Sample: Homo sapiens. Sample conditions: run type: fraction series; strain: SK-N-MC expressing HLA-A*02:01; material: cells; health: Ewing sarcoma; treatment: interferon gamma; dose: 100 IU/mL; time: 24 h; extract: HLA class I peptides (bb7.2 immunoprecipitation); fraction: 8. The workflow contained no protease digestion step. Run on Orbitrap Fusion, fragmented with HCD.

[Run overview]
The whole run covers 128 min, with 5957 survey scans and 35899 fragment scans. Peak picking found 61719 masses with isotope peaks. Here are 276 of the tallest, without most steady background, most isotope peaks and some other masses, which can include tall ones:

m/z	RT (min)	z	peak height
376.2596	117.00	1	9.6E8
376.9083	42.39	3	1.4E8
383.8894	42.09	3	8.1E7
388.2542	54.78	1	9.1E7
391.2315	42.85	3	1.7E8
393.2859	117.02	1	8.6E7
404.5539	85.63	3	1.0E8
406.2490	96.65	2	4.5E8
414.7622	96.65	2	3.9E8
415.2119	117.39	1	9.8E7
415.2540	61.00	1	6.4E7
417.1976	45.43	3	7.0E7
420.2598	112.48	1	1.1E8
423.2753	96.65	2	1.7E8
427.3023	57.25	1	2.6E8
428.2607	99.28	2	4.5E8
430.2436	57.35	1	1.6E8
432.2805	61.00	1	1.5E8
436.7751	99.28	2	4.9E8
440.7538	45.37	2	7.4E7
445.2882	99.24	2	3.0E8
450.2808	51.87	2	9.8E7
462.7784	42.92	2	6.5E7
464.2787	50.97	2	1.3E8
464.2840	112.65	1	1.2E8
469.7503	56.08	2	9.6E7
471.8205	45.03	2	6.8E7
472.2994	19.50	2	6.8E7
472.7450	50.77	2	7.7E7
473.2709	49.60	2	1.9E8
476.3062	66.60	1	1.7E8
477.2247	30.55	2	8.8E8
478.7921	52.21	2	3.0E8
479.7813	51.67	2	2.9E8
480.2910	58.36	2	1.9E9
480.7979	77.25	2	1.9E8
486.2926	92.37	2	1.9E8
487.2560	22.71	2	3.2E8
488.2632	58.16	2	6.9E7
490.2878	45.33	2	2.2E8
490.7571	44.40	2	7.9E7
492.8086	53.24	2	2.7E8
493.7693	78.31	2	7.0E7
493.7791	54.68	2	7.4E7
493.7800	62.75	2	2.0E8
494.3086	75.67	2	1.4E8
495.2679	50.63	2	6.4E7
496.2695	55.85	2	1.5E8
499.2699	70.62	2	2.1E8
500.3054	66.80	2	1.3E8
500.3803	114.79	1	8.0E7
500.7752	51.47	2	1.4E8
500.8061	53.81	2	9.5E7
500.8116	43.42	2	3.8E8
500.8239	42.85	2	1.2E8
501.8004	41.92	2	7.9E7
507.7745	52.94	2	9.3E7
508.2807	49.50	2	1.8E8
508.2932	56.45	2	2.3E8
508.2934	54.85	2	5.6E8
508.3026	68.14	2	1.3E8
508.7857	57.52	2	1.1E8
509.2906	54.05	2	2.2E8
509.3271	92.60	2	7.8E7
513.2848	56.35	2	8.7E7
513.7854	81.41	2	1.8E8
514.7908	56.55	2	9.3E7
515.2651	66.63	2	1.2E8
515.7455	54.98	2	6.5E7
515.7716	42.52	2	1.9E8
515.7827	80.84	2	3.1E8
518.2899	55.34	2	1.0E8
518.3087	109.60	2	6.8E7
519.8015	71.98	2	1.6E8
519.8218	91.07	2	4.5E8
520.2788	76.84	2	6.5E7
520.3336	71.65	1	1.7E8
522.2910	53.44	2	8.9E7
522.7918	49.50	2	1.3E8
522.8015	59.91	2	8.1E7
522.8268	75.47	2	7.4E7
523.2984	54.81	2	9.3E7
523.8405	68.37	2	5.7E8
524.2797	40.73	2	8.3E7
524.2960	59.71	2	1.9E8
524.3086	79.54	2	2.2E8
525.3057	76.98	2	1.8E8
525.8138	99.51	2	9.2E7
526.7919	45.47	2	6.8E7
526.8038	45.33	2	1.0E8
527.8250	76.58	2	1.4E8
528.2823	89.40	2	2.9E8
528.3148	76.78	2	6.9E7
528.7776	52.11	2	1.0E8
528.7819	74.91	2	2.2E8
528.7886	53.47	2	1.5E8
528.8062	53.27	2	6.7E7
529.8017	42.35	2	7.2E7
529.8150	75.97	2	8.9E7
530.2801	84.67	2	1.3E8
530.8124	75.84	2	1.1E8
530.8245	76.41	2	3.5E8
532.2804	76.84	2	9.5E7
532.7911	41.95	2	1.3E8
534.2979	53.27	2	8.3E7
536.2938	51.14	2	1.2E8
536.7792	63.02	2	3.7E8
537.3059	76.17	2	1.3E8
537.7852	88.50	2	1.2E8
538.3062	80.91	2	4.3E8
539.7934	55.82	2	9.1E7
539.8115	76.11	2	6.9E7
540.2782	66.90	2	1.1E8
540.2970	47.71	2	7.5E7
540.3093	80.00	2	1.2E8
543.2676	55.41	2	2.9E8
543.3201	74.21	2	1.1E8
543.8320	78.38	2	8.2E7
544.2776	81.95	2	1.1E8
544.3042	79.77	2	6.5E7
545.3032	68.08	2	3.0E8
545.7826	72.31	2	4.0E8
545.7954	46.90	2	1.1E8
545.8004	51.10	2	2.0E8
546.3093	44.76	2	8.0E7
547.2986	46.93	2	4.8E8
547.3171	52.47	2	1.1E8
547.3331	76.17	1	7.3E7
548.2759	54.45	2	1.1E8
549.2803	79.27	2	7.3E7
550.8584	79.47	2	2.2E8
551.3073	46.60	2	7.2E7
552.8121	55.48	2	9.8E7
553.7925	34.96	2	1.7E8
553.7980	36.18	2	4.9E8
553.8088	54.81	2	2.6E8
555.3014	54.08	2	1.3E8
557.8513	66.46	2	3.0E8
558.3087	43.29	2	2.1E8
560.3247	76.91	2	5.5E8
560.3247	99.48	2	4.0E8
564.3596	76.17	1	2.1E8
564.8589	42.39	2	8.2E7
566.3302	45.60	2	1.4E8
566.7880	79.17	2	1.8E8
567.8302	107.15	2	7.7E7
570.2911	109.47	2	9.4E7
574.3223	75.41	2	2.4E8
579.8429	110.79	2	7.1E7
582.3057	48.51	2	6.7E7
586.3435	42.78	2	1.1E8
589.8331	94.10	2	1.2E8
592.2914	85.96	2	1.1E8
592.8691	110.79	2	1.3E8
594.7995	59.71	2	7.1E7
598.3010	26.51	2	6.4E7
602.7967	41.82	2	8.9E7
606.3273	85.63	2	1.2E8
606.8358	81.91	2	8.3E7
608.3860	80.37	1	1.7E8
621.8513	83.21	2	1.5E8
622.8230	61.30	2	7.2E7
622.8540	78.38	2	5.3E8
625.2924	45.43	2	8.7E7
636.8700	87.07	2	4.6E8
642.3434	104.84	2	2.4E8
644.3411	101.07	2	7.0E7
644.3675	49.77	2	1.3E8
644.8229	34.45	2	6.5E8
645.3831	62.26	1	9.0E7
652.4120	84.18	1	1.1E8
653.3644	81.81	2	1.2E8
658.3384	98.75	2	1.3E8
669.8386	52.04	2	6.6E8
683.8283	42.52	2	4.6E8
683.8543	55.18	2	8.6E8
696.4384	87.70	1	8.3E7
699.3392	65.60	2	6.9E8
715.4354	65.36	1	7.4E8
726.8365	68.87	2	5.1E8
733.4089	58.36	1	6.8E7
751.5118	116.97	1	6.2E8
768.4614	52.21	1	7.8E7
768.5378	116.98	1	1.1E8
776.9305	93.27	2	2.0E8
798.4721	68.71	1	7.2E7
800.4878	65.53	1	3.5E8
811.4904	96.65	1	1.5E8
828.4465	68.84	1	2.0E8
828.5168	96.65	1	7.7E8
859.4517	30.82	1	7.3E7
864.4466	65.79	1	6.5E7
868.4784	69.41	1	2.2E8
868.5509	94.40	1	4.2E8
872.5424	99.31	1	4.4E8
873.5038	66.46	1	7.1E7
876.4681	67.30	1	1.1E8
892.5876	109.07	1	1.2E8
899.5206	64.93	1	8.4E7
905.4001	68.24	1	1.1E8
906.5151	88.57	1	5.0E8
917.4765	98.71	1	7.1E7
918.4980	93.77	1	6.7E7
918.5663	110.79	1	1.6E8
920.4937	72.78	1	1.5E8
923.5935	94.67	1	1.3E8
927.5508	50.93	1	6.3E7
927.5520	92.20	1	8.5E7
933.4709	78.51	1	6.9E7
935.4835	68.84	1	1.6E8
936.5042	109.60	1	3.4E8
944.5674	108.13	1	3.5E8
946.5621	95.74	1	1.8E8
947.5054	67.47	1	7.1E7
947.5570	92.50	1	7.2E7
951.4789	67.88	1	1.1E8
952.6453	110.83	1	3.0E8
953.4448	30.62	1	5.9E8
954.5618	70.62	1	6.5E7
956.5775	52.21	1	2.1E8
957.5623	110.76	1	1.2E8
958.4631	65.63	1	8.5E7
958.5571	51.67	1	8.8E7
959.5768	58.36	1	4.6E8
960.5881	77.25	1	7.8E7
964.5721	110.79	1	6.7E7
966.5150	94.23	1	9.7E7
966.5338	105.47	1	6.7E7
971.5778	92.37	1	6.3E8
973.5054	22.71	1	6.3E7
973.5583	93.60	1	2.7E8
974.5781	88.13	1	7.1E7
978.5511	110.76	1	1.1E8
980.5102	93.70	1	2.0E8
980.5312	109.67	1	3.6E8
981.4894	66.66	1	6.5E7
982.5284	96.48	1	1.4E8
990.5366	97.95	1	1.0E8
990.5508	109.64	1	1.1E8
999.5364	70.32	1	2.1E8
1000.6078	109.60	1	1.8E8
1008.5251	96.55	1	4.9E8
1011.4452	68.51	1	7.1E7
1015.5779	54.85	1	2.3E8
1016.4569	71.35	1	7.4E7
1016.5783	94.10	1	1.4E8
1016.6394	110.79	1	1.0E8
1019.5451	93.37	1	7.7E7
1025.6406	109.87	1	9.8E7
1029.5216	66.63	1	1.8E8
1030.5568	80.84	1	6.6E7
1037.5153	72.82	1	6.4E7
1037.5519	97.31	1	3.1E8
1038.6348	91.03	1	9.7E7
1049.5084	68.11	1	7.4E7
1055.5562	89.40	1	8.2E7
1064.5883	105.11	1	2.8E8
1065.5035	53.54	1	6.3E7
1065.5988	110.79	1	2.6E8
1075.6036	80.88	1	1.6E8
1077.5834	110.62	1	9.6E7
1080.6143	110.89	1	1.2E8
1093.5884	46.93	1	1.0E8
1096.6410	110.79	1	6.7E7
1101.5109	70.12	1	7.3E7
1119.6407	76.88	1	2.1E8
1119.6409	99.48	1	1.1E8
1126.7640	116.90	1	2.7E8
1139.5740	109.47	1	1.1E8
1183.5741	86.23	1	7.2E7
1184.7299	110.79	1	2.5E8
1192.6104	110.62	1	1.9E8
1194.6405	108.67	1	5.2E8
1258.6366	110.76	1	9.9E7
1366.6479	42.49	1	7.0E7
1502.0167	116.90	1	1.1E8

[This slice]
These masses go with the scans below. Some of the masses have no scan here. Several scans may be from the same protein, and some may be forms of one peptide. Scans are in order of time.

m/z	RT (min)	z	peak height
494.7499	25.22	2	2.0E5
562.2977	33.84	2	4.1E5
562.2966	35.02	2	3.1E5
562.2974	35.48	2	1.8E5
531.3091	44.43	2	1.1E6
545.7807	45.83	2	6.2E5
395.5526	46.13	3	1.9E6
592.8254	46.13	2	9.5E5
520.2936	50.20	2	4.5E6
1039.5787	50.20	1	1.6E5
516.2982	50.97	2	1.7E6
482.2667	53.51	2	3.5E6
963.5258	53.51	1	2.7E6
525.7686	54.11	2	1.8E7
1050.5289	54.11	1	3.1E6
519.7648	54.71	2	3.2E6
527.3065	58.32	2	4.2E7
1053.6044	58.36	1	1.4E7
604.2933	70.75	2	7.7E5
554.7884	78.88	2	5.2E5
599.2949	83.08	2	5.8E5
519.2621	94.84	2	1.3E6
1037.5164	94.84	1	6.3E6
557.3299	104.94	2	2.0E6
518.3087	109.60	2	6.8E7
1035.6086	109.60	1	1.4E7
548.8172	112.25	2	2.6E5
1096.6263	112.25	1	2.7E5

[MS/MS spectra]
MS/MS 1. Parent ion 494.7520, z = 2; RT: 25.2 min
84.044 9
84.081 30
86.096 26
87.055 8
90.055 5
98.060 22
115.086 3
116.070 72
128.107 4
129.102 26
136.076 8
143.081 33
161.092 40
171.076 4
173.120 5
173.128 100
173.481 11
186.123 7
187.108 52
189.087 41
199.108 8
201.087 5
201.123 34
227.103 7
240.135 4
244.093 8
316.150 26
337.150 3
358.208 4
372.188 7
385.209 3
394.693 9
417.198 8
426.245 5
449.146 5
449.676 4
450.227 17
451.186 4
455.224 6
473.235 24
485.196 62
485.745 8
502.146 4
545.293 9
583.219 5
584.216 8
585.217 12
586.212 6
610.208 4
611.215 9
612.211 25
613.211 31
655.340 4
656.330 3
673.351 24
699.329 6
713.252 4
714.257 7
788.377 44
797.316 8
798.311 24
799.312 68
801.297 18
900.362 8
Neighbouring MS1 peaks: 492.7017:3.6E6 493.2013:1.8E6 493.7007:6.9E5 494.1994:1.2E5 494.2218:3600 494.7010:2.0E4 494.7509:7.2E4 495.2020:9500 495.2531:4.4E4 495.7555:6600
Peptide: SLDQKTPEA (99%)
What each peak is: 173.128 is a(2), 788.377 is y(7), 201.123 is b(2), 84.081 is immonium K-17, 316.150 is b(3), 86.096 is immonium L/I, 473.235 is int(DQKT), 673.351 is b(6), 450.227 is b(8)^2, 394.693 is y(7)^2, 84.044 is immonium E-18, 545.293 is y(5), 417.198 is y(4), 485.745 is prec-18^2, 372.188 is int(DQK), 201.087 is y(2)-18, 90.055 is y(1), 655.340 is b(6)-18, 358.208 is int(QKT), 656.330 is b(6)-17

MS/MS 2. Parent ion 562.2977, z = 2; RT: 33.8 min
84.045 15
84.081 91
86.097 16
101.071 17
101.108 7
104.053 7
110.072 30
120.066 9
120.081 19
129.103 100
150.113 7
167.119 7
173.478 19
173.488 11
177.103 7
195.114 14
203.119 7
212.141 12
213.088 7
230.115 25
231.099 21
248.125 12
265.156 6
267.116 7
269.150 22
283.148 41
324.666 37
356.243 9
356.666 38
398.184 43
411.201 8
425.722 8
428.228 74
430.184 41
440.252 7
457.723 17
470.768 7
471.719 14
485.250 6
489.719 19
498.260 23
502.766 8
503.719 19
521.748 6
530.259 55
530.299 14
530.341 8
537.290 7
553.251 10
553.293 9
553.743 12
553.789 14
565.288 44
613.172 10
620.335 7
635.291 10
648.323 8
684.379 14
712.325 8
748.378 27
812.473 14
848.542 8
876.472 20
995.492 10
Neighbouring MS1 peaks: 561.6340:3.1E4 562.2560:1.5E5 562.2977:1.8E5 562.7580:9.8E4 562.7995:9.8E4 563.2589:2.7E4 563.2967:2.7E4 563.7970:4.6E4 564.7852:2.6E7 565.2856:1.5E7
Peptide: KMLDM[Oxidation]LKQT (60%); else KM[Oxidation]LDMLKQT (40%)
What each peak is for the leading candidate: 84.081 is immonium K-17, 748.378 is b(6), 230.115 is y(2)-18, 231.099 is y(2)-17, 876.472 is b(7), 101.071 is immonium Q, 86.097 is immonium L/I, 84.045 is immonium Q-17, 812.473 is b(7)-64, 553.789 is prec-17^2, 684.379 is b(6)-64, 530.299 is prec-64^2, 248.125 is y(2), 995.492 is y(8), 635.291 is b(5), 120.066 is y(1), 553.293 is prec-18^2, 502.766 is b(8)^2, 104.053 is immonium M, 101.108 is a(1)

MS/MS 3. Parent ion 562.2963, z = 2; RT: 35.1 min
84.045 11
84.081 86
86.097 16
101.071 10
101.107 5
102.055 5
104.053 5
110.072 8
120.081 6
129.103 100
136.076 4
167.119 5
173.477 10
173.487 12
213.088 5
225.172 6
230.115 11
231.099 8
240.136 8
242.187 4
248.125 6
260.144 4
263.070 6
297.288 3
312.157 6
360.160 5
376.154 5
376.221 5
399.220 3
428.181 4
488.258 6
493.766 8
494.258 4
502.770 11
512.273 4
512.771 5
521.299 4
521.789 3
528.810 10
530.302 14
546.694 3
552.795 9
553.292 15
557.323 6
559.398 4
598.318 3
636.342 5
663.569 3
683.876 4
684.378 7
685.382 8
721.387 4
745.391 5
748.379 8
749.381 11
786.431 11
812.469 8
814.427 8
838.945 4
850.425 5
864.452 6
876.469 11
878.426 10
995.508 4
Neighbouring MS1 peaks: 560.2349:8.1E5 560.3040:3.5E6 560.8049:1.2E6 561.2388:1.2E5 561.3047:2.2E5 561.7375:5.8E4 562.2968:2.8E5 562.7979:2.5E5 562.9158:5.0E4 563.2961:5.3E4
Peptide: KMLDM[Oxidation]LKQT (99%)
What each peak is: 84.081 is immonium K-17, 86.097 is immonium L/I, 553.292 is prec-18^2, 530.302 is prec-64^2, 84.045 is immonium Q-17, 876.469 is b(7), 230.115 is y(2)-18, 502.770 is b(8)^2, 101.071 is immonium Q, 493.766 is b(8)-18^2, 231.099 is y(2)-17, 812.469 is b(7)-64, 748.379 is b(6), 684.378 is b(6)-64, 248.125 is y(2), 488.258 is b(4), 864.452 is y(7), 360.160 is int(MLD), 376.221 is y(3), 101.107 is a(1), 104.053 is immonium M, 102.055 is y(1)-18, 636.342 is y(5), 376.154 is int(LDM[Oxidation]), 260.144 is b(2), 995.508 is y(8), 494.258 is b(8)-17^2

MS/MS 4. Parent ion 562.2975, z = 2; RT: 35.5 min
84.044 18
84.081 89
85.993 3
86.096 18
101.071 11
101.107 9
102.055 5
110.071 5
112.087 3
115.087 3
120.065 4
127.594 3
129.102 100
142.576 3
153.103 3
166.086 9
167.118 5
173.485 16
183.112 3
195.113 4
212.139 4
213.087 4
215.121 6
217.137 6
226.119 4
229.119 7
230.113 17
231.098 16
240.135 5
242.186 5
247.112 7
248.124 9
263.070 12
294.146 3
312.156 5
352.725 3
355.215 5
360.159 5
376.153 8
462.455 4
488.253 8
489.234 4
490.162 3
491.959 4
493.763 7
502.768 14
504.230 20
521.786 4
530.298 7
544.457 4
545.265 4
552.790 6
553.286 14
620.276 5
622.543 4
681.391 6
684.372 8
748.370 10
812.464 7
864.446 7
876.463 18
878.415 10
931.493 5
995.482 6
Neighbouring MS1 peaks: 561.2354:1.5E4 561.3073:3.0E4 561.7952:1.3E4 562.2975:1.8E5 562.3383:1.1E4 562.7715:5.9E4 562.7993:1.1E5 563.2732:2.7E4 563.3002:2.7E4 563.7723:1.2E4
The same precursor as scan 3 and at about the same time. Shared peaks include that scan's b(4), b(6), b(7), b(8)^2, y(2) and y(7).
Peptide: KMLDM[Oxidation]LKQT (99%)
What each peak is: 84.081 is immonium K-17, 876.463 is b(7), 86.096 is immonium L/I, 84.044 is immonium Q-17, 230.113 is y(2)-18, 231.098 is y(2)-17, 502.768 is b(8)^2, 553.286 is prec-18^2, 101.071 is immonium Q, 748.370 is b(6), 101.107 is a(1), 248.124 is y(2), 684.372 is b(6)-64, 376.153 is int(LDM[Oxidation]), 488.253 is b(4), 530.298 is prec-64^2, 493.763 is b(8)-18^2, 812.464 is b(7)-64, 864.446 is y(7), 995.482 is y(8), 355.215 is b(3)-18, 360.159 is int(MLD), 931.493 is y(8)-64, 102.055 is y(1)-18, 489.234 is y(8)-18^2, 120.065 is y(1)

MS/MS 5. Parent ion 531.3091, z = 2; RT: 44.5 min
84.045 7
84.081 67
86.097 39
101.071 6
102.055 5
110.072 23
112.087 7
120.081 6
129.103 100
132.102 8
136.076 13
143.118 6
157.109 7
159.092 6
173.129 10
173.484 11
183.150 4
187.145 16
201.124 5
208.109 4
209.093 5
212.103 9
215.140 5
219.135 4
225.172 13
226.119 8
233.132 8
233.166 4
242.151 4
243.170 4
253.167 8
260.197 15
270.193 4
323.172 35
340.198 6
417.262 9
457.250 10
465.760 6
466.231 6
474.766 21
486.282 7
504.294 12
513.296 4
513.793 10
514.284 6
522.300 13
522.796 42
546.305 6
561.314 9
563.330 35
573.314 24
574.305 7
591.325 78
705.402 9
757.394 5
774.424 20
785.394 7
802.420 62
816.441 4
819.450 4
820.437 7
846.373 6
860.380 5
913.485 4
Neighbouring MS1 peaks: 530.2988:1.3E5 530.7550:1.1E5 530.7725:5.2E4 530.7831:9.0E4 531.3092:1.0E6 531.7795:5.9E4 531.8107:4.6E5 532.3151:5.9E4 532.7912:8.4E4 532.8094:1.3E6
Peptide: RLFSSPNKL (99%)
What each peak is: 591.325 is b(5), 84.081 is immonium K-17, 802.420 is b(7), 522.796 is prec-17^2, 86.097 is immonium L/I, 563.330 is a(5), 573.314 is b(5)-18, 774.424 is a(7), 260.197 is y(2), 522.300 is prec-18^2, 504.294 is b(4), 457.250 is b(8)-17^2, 212.103 is int(PN), 417.262 is b(3), 132.102 is y(1), 253.167 is b(2)-17, 785.394 is b(7)-17, 486.282 is b(4)-18, 112.087 is immonium R-17, 340.198 is int(PNK), 120.081 is immonium F, 465.760 is b(8)^2, 270.193 is b(2), 243.170 is y(2)-17, 913.485 is b(8)-17

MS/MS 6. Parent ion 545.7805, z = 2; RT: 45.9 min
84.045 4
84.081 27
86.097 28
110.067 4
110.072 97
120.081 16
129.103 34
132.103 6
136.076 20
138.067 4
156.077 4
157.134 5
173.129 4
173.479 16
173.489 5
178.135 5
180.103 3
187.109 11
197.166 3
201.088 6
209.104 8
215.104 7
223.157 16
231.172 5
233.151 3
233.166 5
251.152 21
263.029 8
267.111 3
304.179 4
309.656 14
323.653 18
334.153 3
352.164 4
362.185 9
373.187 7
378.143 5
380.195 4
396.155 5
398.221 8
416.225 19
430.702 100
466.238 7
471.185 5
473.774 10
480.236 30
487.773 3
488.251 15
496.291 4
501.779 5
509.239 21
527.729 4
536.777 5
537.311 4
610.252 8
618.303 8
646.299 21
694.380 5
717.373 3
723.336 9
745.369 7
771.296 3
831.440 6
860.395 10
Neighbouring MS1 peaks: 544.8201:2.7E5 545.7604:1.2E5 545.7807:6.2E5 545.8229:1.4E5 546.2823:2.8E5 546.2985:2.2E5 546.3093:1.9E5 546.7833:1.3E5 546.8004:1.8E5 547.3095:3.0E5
Peptide: HLEEHVDVL (99%)
What each peak is: 430.702 is b(7)^2, 110.072 is immonium H, 480.236 is b(8)^2, 86.097 is immonium L/I, 251.152 is b(2), 646.299 is b(5), 509.239 is b(4), 323.653 is b(5)^2, 223.157 is a(2), 187.109 is int(VD-28), 860.395 is b(7), 362.185 is b(3)-18, 618.303 is a(5), 745.369 is b(6), 215.104 is int(VD), 373.187 is b(6)^2, 132.103 is y(1), 378.143 is int(EEH-18), 536.777 is prec-18^2, 231.172 is y(2), 396.155 is int(EEH), 380.195 is b(3), 352.164 is int(HVD), 84.045 is immonium E-18, 267.111 is int(EH), 717.373 is a(6)

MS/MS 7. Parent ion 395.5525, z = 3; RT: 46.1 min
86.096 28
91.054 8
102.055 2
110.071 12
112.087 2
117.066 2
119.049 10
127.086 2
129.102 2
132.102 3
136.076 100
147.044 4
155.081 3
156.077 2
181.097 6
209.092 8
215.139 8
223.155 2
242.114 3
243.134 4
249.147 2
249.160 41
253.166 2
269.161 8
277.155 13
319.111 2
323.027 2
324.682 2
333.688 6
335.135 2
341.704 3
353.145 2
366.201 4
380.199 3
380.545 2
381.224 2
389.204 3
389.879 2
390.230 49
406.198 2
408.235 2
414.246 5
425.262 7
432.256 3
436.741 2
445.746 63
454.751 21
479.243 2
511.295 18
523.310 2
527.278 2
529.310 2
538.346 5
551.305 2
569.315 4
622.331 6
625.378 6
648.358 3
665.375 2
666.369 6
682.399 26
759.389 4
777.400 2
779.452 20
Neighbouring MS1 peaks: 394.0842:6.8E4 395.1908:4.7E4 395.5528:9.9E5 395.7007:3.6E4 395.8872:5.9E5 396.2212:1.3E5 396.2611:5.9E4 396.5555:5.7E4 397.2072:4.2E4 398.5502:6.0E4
Peptide: YLEPGSIRHI (99%)
What each peak is: 136.076 is immonium Y, 445.746 is y(8)-18^2, 390.230 is y(7)^2, 249.160 is a(2), 86.096 is immonium L/I, 682.399 is y(6), 454.751 is y(8)^2, 779.452 is y(7), 511.295 is y(9)^2, 277.155 is b(2), 110.071 is immonium H, 269.161 is y(2), 215.139 is int(LE-28), 425.262 is y(3), 625.378 is y(5), 414.246 is int(GSIR), 538.346 is y(4), 243.134 is int(LE), 648.358 is int(PGSIRH), 132.102 is y(1), 341.704 is y(6)^2, 155.081 is int(PG), 242.114 is int(PGS), 102.055 is immonium E, 406.198 is b(3), 112.087 is immonium R-17, 527.278 is b(9)^2, 665.375 is y(6)-17, 381.224 is y(7)-18^2, 127.086 is int(PG-28), 389.879 is prec-17^3, 408.235 is y(3)-17

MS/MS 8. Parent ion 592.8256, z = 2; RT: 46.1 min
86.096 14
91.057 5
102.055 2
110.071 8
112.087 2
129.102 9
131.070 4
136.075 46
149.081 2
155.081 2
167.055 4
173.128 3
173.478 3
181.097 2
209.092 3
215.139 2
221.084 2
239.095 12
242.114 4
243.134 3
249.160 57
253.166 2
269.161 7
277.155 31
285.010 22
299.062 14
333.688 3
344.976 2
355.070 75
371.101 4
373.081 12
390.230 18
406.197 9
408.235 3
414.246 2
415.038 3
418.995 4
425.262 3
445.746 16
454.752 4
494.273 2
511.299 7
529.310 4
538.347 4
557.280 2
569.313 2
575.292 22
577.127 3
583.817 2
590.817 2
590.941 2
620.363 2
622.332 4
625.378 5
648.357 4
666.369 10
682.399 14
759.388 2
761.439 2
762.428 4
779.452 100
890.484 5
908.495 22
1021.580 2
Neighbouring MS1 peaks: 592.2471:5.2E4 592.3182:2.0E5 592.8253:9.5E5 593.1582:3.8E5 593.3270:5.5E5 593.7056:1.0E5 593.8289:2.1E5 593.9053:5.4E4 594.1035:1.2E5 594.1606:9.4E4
Same neutral mass as scan 7, in a different charge state and at about the same time. Shared peaks include that scan's y(2), y(3), y(4), y(5), y(6), y(7), y(7)^2 and y(8)^2.
Peptide: YLEPGSIRHI (99%)
What each peak is: 779.452 is y(7), 249.160 is a(2), 136.075 is immonium Y, 277.155 is b(2), 908.495 is y(8), 390.230 is y(7)^2, 445.746 is y(8)-18^2, 682.399 is y(6), 86.096 is immonium L/I, 406.197 is b(3), 110.071 is immonium H, 511.299 is int(PGSIR), 269.161 is y(2), 625.378 is y(5), 890.484 is y(8)-18, 762.428 is y(7)-17, 454.752 is y(8)^2, 648.357 is int(PGSIRH), 242.114 is int(PGS), 538.347 is y(4), 425.262 is y(3), 408.235 is y(3)-17, 243.134 is int(LE), 102.055 is immonium E, 761.439 is y(7)-18, 414.246 is int(GSIR), 583.817 is prec-18^2, 155.081 is int(PG), 1021.580 is y(9), 112.087 is immonium R-17, 215.139 is int(LE-28)

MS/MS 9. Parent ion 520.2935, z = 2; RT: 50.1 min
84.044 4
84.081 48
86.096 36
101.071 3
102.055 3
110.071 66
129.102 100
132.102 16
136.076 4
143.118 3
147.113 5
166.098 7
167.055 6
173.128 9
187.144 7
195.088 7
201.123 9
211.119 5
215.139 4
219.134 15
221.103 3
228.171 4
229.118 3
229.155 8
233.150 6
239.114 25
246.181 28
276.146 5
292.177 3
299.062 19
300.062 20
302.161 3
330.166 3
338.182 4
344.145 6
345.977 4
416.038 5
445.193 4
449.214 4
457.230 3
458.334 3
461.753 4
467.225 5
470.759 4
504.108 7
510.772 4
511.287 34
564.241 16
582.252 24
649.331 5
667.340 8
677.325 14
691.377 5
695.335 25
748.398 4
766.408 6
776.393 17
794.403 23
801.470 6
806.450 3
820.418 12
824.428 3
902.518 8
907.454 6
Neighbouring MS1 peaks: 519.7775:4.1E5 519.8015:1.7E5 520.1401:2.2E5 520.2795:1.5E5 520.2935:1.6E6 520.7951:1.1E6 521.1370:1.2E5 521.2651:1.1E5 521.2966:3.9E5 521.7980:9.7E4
Peptide: HTVEDLVKV (99%)
What each peak is: 110.071 is immonium H, 84.081 is immonium K-17, 86.096 is immonium L/I, 511.287 is prec-18^2, 246.181 is y(2), 239.114 is b(2), 695.335 is b(6), 582.252 is b(5), 794.403 is b(7), 776.393 is b(7)-18, 564.241 is b(5)-18, 677.325 is b(6)-18, 173.128 is int(TV-28), 201.123 is int(TV), 902.518 is y(8), 667.340 is a(6), 229.155 is y(2)-17, 766.408 is a(7), 344.145 is int(VED), 801.470 is y(7), 467.225 is b(4), 211.119 is a(2), 338.182 is b(3), 228.171 is y(2)-18, 461.753 is b(8)^2, 449.214 is b(4)-18, 445.193 is int(TVED), 84.044 is immonium E-18, 457.230 is int(VEDL), 102.055 is immonium E, 229.118 is int(VE), 458.334 is y(4), 330.166 is int(TVE), 221.103 is b(2)-18

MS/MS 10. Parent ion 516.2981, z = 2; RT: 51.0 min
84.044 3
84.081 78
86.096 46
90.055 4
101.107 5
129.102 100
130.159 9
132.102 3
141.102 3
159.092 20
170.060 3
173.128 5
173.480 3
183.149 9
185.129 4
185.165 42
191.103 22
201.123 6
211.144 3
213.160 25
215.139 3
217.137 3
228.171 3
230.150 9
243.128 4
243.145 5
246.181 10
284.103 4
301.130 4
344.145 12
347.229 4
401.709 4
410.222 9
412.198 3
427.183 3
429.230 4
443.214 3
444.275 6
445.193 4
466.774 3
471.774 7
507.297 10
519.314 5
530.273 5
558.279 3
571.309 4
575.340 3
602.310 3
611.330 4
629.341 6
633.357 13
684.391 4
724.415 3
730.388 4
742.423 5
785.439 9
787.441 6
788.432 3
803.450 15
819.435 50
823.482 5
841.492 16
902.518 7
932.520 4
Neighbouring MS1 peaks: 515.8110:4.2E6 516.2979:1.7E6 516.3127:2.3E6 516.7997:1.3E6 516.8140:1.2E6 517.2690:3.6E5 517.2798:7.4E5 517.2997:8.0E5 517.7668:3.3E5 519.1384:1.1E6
Peptide: VLWNKTVTA (99%)
What each peak is: 84.081 is immonium K-17, 819.435 is y(7), 86.096 is immonium L/I, 185.165 is a(2), 213.160 is b(2), 191.103 is y(2), 159.092 is immonium W, 841.492 is b(7), 633.357 is y(6), 507.297 is prec-18^2, 230.150 is int(KT), 410.222 is y(7)^2, 471.774 is b(8)^2, 201.123 is int(TV), 519.314 is y(5), 530.273 is int(WNKT), 173.128 is int(TV-28), 742.423 is b(6), 243.145 is int(NK), 101.107 is immonium K, 823.482 is b(7)-18, 90.055 is y(1), 932.520 is y(8), 301.130 is int(WN), 401.709 is y(7)-17^2, 724.415 is b(6)-18
Probable co-eluting peptide: KVLDDLTKV, 2+, precursor 515.81. Ions: 228.171 is b(2), 246.181 is y(2), 347.229 is y(3), 571.309 is b(5), 575.340 is y(5), 684.391 is b(6), 785.439 is b(7), 803.450 is y(7), 902.518 is y(8)

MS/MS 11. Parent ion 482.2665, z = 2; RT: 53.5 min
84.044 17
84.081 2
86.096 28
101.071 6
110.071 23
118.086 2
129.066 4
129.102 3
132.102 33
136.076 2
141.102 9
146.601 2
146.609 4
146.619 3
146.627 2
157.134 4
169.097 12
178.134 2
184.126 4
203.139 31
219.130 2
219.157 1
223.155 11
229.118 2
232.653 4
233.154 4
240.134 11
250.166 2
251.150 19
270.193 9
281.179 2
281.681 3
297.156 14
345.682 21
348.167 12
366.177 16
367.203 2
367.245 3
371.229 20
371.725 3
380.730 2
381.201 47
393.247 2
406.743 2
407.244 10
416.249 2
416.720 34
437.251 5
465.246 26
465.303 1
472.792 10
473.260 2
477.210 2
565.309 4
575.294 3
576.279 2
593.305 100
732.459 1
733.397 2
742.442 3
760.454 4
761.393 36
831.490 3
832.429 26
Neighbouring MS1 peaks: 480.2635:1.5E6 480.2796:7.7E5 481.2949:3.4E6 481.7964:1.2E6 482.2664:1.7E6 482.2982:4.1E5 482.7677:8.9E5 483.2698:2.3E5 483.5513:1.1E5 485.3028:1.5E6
Peptide: HLDVQPAAL (99%)
What each peak is: 593.305 is b(5), 381.201 is b(7)^2, 761.393 is b(7), 416.720 is b(8)^2, 132.102 is y(1), 203.139 is y(2), 86.096 is immonium L/I, 832.429 is b(8), 465.246 is b(4), 110.071 is immonium H, 345.682 is b(6)^2, 371.229 is y(4), 251.150 is b(2), 84.044 is immonium Q-17, 366.177 is b(3), 297.156 is b(5)^2, 169.097 is int(PA), 348.167 is b(3)-18, 240.134 is int(PAA), 223.155 is a(2), 141.102 is int(PA-28), 101.071 is immonium Q, 437.251 is a(4), 565.309 is a(5), 575.294 is b(5)-18, 473.260 is prec-18^2, 733.397 is a(7), 576.279 is b(5)-17, 229.118 is int(LD)

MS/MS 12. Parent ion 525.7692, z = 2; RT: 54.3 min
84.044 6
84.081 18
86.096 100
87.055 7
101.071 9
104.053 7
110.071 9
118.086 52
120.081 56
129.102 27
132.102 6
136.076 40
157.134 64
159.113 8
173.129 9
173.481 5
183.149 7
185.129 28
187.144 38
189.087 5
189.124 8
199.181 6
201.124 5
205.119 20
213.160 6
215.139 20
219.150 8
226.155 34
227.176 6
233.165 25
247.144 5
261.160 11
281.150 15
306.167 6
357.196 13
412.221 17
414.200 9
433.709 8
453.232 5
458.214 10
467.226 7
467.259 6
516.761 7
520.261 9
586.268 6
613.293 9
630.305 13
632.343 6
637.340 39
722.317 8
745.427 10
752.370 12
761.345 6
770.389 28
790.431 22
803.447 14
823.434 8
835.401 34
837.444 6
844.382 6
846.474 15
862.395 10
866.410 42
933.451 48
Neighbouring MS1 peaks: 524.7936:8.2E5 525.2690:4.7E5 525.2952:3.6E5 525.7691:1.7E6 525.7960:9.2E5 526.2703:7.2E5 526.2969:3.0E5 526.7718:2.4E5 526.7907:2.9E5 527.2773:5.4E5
Peptide: ALNDPKMYV (99%)
What each peak is: 86.096 is immonium L/I, 157.134 is a(2), 118.086 is y(1), 933.451 is b(8), 866.410 is y(7), 136.076 is immonium Y, 637.340 is y(5), 226.155 is int(PK), 770.389 is b(7), 185.129 is b(2), 84.081 is immonium K-17, 281.150 is y(2), 357.196 is int(PKM), 752.370 is y(6), 414.200 is b(4), 520.261 is int(PKMY), 433.709 is y(7)^2, 87.055 is immonium N, 516.761 is prec-18^2, 104.053 is immonium M, 467.226 is b(8)^2
Probable co-eluting peptide: FLNKEITSV, 2+, precursor 525.80. Ions: 205.119 is y(2), 261.160 is b(2), 306.167 is y(3), 632.343 is b(5), 745.427 is b(6), 790.431 is y(7), 846.474 is b(7)

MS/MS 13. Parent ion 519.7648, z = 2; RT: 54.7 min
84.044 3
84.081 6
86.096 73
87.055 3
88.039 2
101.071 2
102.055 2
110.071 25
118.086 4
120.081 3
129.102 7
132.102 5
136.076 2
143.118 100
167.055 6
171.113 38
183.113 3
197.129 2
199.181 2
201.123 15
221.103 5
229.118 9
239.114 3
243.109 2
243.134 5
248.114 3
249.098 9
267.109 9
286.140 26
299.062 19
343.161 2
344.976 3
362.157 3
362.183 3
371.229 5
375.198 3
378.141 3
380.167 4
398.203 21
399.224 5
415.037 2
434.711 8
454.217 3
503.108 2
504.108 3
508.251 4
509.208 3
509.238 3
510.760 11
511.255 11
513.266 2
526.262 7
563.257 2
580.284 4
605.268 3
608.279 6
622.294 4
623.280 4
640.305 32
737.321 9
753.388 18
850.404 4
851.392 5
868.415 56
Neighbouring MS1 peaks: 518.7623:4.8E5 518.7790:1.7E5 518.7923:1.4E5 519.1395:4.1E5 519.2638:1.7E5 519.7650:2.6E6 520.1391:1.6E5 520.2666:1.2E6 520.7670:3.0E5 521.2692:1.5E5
Peptide: GLDLNQHEL (99%)
What each peak is: 143.118 is a(2), 86.096 is immonium L/I, 868.415 is y(7), 171.113 is b(2), 640.305 is y(5), 286.140 is b(3), 110.071 is immonium H, 398.203 is y(3), 753.388 is y(6), 201.123 is int(LD-28), 511.255 is prec-17^2, 510.760 is prec-18^2, 249.098 is int(HE-18), 267.109 is int(HE), 229.118 is int(LD), 434.711 is y(7)^2, 526.262 is y(4), 399.224 is b(4), 371.229 is a(4), 243.134 is y(2)-18, 132.102 is y(1), 851.392 is y(7)-17, 380.167 is int(NQH), 622.294 is y(5)-18, 850.404 is y(7)-18, 508.251 is y(4)-18, 623.280 is y(5)-17, 84.044 is immonium E-18, 509.238 is y(4)-17, 509.208 is int(NQHE), 454.217 is b(8)^2, 239.114 is int(HE-28), 87.055 is immonium N, 343.161 is int(DLN), 513.266 is b(5), 102.055 is immonium E, 88.039 is immonium D, 243.109 is int(NQ), 101.071 is immonium Q

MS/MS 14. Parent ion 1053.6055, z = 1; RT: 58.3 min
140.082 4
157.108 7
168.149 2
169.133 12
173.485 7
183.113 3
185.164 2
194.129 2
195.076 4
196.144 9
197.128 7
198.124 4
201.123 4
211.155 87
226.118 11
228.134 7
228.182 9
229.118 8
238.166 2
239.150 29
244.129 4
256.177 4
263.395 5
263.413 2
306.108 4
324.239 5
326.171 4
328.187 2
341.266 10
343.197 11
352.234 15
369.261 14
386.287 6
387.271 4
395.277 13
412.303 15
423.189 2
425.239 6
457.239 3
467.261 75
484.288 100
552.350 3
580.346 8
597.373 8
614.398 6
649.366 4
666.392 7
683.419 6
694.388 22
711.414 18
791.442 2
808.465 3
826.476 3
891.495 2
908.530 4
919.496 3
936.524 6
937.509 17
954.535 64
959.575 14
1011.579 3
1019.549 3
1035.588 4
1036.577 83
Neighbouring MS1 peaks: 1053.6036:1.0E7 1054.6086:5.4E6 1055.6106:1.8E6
Peptide: RVLDINPQV (99%)
What each peak is: 484.288 is b(4), 1036.577 is prec-17, 467.261 is b(4)-17, 694.388 is b(6)-17, 711.414 is b(6), 369.261 is b(3), 343.197 is y(3), 226.118 is int(PQ), 341.266 is a(3), 228.182 is a(2), 597.373 is b(5), 580.346 is b(5)-17, 229.118 is int(LD), 228.134 is y(2)-18, 683.419 is a(6), 936.524 is b(8), 198.124 is int(PQ-28), 256.177 is b(2), 1035.588 is prec-18, 908.530 is a(8), 201.123 is int(LD-28), 808.465 is b(7), 457.239 is y(4), 919.496 is b(8)-17, 791.442 is b(7)-17, 328.187 is int(VLD)

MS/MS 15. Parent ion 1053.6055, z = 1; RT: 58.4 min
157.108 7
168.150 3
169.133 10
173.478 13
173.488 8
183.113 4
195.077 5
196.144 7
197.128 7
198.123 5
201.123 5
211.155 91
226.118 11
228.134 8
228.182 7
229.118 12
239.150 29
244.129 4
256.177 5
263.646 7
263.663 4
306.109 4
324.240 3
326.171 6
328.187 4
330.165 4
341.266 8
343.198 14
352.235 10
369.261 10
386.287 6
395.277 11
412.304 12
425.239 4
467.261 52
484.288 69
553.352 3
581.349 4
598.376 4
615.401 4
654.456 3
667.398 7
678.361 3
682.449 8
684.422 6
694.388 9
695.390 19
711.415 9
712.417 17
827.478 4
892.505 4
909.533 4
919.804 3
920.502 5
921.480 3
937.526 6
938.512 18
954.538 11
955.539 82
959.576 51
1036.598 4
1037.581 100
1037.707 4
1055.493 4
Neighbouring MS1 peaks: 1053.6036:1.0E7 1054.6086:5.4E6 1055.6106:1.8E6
Same precursor as scan 14 and at about the same time. The peaks in common include that scan's b(2), b(3), b(4), b(6) and y(3).
Peptide: RVLDINPQV (98%)
What each peak is: 484.288 is b(4), 467.261 is b(4)-17, 343.198 is y(3), 369.261 is b(3), 694.388 is b(6)-17, 711.415 is b(6), 228.134 is y(2)-18, 341.266 is a(3), 228.182 is a(2), 256.177 is b(2), 328.187 is int(VLD)

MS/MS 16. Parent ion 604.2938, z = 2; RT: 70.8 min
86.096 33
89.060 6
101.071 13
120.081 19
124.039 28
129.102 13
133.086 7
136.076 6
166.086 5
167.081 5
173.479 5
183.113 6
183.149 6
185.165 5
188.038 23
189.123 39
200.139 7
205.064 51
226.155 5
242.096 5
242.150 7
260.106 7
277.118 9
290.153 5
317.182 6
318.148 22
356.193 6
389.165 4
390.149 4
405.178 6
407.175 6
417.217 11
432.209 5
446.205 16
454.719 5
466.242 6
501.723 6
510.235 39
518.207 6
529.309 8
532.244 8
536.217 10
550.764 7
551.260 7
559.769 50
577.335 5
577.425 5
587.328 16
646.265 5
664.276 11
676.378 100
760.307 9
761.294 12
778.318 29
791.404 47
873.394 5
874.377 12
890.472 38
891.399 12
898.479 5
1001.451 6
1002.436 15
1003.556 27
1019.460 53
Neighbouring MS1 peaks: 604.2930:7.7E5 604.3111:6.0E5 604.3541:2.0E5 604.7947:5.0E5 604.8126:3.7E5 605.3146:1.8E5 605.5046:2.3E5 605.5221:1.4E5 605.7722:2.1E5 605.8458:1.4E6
Peptide: QMFEQNLQVA (99%)
What each peak is: 1019.460 is b(8), 189.123 is y(2), 86.096 is immonium L/I, 778.318 is b(6), 120.081 is immonium F, 1002.436 is b(8)-17, 101.071 is a(1), 891.399 is b(7), 761.294 is b(6)-17, 874.377 is b(7)-17, 664.276 is b(5), 536.217 is b(4), 760.307 is b(6)-18, 260.106 is b(2), 518.207 is b(4)-18, 1001.451 is b(8)-18, 407.175 is b(3), 317.182 is y(3), 405.178 is int(FEQ), 356.193 is int(QNL), 873.394 is b(7)-18, 646.265 is b(5)-18, 242.096 is b(2)-18, 390.149 is b(3)-17, 389.165 is b(3)-18
Probable co-eluting peptide: GM[Oxidation]IVDPLRSGF, 2+, precursor 604.31. Ions: 166.086 is y(1), 205.064 is b(2), 318.148 is b(3), 417.217 is b(4), 466.242 is y(4), 532.244 is b(5), 676.378 is y(6), 791.404 is y(7), 890.472 is y(8), 898.479 is b(8), 1003.556 is y(9)

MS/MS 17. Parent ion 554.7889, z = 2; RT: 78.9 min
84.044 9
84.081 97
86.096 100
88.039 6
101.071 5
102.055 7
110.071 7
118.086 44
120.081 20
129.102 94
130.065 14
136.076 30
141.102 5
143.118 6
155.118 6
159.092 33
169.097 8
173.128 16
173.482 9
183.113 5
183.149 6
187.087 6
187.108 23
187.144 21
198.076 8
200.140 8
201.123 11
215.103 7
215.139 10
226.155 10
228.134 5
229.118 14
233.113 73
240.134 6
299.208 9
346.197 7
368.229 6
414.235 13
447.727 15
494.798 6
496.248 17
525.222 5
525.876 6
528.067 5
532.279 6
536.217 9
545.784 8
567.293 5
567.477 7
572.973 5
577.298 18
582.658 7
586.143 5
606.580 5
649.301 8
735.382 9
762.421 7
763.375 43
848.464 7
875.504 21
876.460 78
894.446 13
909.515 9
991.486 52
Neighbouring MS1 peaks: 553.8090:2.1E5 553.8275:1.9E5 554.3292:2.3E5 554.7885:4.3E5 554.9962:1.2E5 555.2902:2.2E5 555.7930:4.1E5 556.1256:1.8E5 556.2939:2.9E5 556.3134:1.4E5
Peptide: KVADYWLDV (98%)
What each peak is: 86.096 is immonium L/I, 84.081 is immonium K-17, 876.460 is b(7), 233.113 is y(2), 991.486 is b(8), 118.086 is y(1), 763.375 is b(6), 159.092 is immonium W, 136.076 is immonium Y, 577.298 is b(5), 496.248 is b(8)^2, 229.118 is int(LD), 414.235 is b(4), 201.123 is int(LD-28), 299.208 is b(3), 735.382 is a(6), 536.217 is int(ADYW), 545.784 is prec-18^2, 215.103 is y(2)-18, 848.464 is a(7), 346.197 is y(3), 88.039 is immonium D, 532.279 is y(4)

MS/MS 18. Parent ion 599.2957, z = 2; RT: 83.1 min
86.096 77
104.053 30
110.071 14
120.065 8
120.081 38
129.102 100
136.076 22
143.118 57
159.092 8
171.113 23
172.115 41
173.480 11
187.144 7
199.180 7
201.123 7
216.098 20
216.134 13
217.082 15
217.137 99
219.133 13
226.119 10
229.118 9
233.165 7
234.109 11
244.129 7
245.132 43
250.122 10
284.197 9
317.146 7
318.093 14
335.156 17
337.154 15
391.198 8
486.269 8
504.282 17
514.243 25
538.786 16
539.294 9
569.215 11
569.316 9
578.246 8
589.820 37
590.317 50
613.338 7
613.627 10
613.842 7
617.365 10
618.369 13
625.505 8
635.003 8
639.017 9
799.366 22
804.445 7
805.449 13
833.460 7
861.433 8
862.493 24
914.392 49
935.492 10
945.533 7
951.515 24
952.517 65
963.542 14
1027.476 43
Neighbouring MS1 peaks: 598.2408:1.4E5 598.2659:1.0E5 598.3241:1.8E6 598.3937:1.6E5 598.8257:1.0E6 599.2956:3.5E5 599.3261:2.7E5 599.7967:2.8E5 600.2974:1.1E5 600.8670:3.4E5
Peptide: GIIDSDFLSKC (95%)
What each peak is: 86.096 is immonium L/I, 143.118 is a(2), 914.392 is y(8), 1027.476 is y(9), 120.081 is immonium F, 514.243 is y(9)^2, 171.113 is b(2), 799.366 is y(7), 538.786 is b(10)^2, 337.154 is y(3), 318.093 is int(DSD), 250.122 is y(2), 284.197 is b(3), 861.433 is b(8)

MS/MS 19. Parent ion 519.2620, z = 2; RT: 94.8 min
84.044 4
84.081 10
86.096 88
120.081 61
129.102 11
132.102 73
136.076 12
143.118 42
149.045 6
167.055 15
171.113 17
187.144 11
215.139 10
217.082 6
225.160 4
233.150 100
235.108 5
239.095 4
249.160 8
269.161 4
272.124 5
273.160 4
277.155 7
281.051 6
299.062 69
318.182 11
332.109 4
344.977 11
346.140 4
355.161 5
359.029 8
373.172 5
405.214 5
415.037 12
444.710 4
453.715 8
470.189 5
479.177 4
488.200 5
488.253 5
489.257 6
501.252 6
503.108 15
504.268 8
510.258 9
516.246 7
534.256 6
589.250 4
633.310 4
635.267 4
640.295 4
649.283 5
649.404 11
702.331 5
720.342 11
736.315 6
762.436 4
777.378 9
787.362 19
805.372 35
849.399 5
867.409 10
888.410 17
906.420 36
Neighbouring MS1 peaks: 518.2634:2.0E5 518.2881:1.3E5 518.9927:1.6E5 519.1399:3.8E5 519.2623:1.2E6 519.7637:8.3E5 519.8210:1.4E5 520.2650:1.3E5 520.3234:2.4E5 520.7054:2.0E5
Peptide: GLFSEDGVTL (99%)
What each peak is: 233.150 is y(2), 86.096 is immonium L/I, 132.102 is y(1), 120.081 is immonium F, 143.118 is a(2), 906.420 is b(9), 805.372 is b(8), 787.362 is b(8)-18, 171.113 is b(2), 888.410 is b(9)-18, 318.182 is b(3), 720.342 is y(7), 867.409 is y(8), 215.139 is y(2)-18, 777.378 is a(8), 510.258 is prec-18^2, 504.268 is y(5), 516.246 is b(5)-18, 217.082 is int(SE), 534.256 is b(5), 849.399 is y(8)-18, 235.108 is int(FS), 405.214 is b(4), 702.331 is y(7)-18, 272.124 is int(DGV), 373.172 is int(DGVT), 649.283 is b(6), 633.310 is y(6), 332.109 is int(SED), 84.044 is immonium E-18, 479.177 is int(FSED)

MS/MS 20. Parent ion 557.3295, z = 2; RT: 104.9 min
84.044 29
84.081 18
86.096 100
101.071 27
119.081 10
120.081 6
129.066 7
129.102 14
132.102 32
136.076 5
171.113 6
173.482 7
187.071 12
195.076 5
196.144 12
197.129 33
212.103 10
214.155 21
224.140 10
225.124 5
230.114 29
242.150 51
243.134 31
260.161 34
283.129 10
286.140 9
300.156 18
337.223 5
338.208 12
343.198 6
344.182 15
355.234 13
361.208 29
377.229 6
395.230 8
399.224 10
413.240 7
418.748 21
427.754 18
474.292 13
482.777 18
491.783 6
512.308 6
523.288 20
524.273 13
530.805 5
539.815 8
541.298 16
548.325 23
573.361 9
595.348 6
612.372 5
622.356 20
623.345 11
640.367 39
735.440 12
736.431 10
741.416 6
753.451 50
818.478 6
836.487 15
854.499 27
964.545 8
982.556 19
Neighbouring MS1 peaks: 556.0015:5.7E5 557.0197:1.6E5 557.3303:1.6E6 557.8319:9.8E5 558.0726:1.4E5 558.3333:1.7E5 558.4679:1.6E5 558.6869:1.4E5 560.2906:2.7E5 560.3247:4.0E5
Peptide: QLLGEVLTQL (99%)
What each peak is: 86.096 is immonium L/I, 242.150 is b(2), 753.451 is b(7), 640.367 is b(6), 260.161 is y(2), 132.102 is y(1), 243.134 is y(2)-17, 361.208 is y(3), 230.114 is int(TQ), 84.044 is immonium E-18, 101.071 is a(1), 854.499 is b(8), 548.325 is prec-18^2, 214.155 is a(2), 523.288 is b(5)-18, 622.356 is b(6)-18, 982.556 is b(9), 300.156 is int(LGE), 541.298 is b(5), 836.487 is b(8)-18, 344.182 is y(3)-17, 524.273 is b(5)-17, 474.292 is y(4), 355.234 is b(3), 187.071 is int(GE), 735.440 is b(7)-18, 338.208 is b(3)-17, 623.345 is b(6)-17, 399.224 is int(LGEV), 212.103 is int(TQ-18), 736.431 is b(7)-17, 224.140 is b(2)-18, 286.140 is int(GEV), 573.361 is y(5), 964.545 is b(9)-18, 395.230 is b(4)-17, 413.240 is int(LLGE), 343.198 is y(3)-18, 741.416 is y(7)-18, 171.113 is int(LG), 612.372 is a(6), 225.124 is b(2)-17, 337.223 is b(3)-18

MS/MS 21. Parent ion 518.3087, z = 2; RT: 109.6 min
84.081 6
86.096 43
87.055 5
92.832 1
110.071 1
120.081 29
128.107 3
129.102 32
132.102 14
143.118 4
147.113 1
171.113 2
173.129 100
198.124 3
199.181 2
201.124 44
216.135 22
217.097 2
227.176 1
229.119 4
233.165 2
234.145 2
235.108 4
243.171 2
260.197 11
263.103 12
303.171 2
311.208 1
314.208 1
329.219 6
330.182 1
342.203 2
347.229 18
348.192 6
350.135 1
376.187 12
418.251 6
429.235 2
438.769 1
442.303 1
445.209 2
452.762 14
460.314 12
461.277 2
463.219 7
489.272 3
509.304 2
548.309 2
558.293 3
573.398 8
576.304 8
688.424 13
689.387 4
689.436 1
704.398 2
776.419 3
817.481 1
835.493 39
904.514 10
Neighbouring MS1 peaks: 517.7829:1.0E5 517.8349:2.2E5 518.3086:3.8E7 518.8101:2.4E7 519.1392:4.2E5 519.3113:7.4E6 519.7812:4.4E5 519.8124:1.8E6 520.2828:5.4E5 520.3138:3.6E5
Peptide: SLFDIISKI (99%)
What each peak is: 173.129 is a(2), 201.124 is b(2), 86.096 is immonium L/I, 835.493 is y(7), 120.081 is immonium F, 216.135 is int(SK), 347.229 is y(3), 452.762 is b(8)^2, 132.102 is y(1), 688.424 is y(6), 460.314 is y(4), 376.187 is int(LFD), 263.103 is int(FD), 260.197 is y(2), 904.514 is b(8), 576.304 is b(5), 573.398 is y(5), 463.219 is b(4), 348.192 is b(3), 418.251 is y(7)^2, 329.219 is y(3)-18, 84.081 is immonium K-17, 235.108 is int(FD-28), 689.387 is b(6), 229.119 is int(DI), 776.419 is b(7), 198.124 is int(SK-18), 489.272 is int(LFDI), 558.293 is b(5)-18, 509.304 is prec-18^2, 445.209 is b(4)-18, 548.309 is a(5), 342.203 is int(DII), 199.181 is int(II-28), 243.171 is y(2)-17, 429.235 is int(DIIS), 442.303 is y(4)-18, 330.182 is b(3)-18, 817.481 is y(7)-18, 227.176 is int(II), 314.208 is int(IIS)

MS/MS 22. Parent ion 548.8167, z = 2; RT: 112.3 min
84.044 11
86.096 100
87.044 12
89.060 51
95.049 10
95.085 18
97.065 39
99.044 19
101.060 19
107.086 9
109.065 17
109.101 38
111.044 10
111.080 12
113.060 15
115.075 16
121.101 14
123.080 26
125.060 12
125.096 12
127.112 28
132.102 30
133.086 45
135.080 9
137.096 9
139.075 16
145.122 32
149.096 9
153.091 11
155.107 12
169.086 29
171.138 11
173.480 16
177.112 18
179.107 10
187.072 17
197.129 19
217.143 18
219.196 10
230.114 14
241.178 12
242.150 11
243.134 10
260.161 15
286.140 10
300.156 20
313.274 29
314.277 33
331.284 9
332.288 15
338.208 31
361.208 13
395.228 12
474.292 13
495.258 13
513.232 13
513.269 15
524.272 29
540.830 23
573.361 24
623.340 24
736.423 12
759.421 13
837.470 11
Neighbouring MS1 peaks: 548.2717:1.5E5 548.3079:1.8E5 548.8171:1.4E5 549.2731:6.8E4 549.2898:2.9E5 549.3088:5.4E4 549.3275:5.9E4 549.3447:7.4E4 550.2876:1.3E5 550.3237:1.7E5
Relative to scan 20, this peptide measures about 17.03 Da lighter. Recurring here: that scan's y(1), y(2), y(3), y(4) and y(5). Shifted by that mass: scan 20's b(3) to 338.208, b(5) to 524.272, b(6) to 623.340, b(7) to 736.423, b(8) to 837.470.
Peptide: [Gln->pyro-Glu]-QLLGEVLTQL (99%)
What each peak is: 86.096 is immonium L/I, 338.208 is b(3), 132.102 is y(1), 524.272 is b(5), 573.361 is y(5), 623.340 is b(6), 300.156 is int(LGE), 197.129 is a(2), 260.161 is y(2), 361.208 is y(3), 759.421 is y(7), 474.292 is y(4), 736.423 is b(7), 395.228 is b(4), 242.150 is y(2)-18, 837.470 is b(8), 84.044 is a(1), 286.140 is int(GEV), 243.134 is y(2)-17

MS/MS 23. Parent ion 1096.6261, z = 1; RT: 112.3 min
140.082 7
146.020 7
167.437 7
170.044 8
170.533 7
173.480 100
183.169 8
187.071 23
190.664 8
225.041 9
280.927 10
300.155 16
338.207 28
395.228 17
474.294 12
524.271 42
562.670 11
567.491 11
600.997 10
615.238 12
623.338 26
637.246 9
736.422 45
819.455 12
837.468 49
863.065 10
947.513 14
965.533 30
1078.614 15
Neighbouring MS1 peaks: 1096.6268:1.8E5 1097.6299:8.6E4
The same neutral mass as scan 22, in a different charge state and at about the same time. Recurring here: scan 22's b(3), b(4), b(5), b(6), b(7), b(8) and y(4).
Peptide: [Gln->pyro-Glu]-QLLGEVLTQL (99%)
What each peak is: 837.468 is b(8), 736.422 is b(7), 524.271 is b(5), 965.533 is b(9), 338.207 is b(3), 623.338 is b(6), 187.071 is int(GE), 395.228 is b(4), 300.155 is int(LGE), 1078.614 is prec-18, 947.513 is b(9)-18, 474.294 is y(4), 819.455 is b(8)-18

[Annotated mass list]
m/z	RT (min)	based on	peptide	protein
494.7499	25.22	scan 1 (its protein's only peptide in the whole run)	SLDQKTPEA	KIF1B (rests on one peptide)
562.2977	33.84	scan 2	KMLDM[Oxidation]LKQT (site uncertain)	PSMD14
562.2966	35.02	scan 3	KMLDM[Oxidation]LKQT	PSMD14
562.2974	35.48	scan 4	KMLDM[Oxidation]LKQT	PSMD14
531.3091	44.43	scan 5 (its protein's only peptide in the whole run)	RLFSSPNKL	KCNF1 (rests on one peptide)
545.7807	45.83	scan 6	HLEEHVDVL	PSMD14
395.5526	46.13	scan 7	YLEPGSIRHI	POLE
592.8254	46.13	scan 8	YLEPGSIRHI	POLE
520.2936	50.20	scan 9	HTVEDLVKV	POLE
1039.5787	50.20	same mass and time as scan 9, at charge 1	HTVEDLVKV	POLE
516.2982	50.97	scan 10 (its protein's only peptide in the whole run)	VLWNKTVTA	STARD3 (rests on one peptide)
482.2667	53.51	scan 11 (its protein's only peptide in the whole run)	HLDVQPAAL	CNDP2 (rests on one peptide)
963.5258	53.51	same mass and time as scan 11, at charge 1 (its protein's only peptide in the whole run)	HLDVQPAAL	CNDP2 (rests on one peptide)
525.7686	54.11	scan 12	ALNDPKMYV	CUL1
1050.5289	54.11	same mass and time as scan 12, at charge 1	ALNDPKMYV	CUL1
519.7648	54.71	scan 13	GLDLNQHEL	CEP295
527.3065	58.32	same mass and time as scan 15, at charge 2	RVLDINPQV	CEP295
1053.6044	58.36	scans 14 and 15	RVLDINPQV	CEP295
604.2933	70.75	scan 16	QMFEQNLQVA	EXOC3
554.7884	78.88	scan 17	KVADYWLDV	POLE
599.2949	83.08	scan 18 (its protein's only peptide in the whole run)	GIIDSDFLSKC	GTF3C6 (rests on one peptide)
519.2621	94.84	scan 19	GLFSEDGVTL	PPP5C
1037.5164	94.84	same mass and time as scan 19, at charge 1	GLFSEDGVTL	PPP5C
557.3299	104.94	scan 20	QLLGEVLTQL	CUL1
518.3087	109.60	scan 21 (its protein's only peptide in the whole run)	SLFDIISKI	TUBE1 (rests on one peptide)
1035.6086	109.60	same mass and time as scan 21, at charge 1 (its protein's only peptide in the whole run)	SLFDIISKI	TUBE1 (rests on one peptide)
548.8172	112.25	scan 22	[Gln->pyro-Glu]-QLLGEVLTQL	CUL1
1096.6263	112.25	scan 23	[Gln->pyro-Glu]-QLLGEVLTQL	CUL1

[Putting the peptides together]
- Scans 2, 3, 4 and 6: 2 peptides of 26S proteasome non-ATPase regulatory subunit 14 (PSMD14, O00487). These scans cover residues 94-102 and 283-291 of its 310 residues.
- Scans 7, 8, 9 and 17: 3 peptides of DNA polymerase epsilon catalytic subunit A (POLE, Q07864). These scans cover residues 158-166, 1008-1016 and 1478-1487 of its 2286 residues.
- Scans 12, 20, 22 and 23: 2 peptides of Cullin-1 (CUL1, Q13616). These scans cover residues 359-367 and 729-738 of its 776 residues.
- Scans 13, 14 and 15: 2 peptides of Centrosomal protein of 295 kDa (CEP295, Q9C0D2). These scans cover residues 1840-1848 and 2308-2316 of its 2601 residues.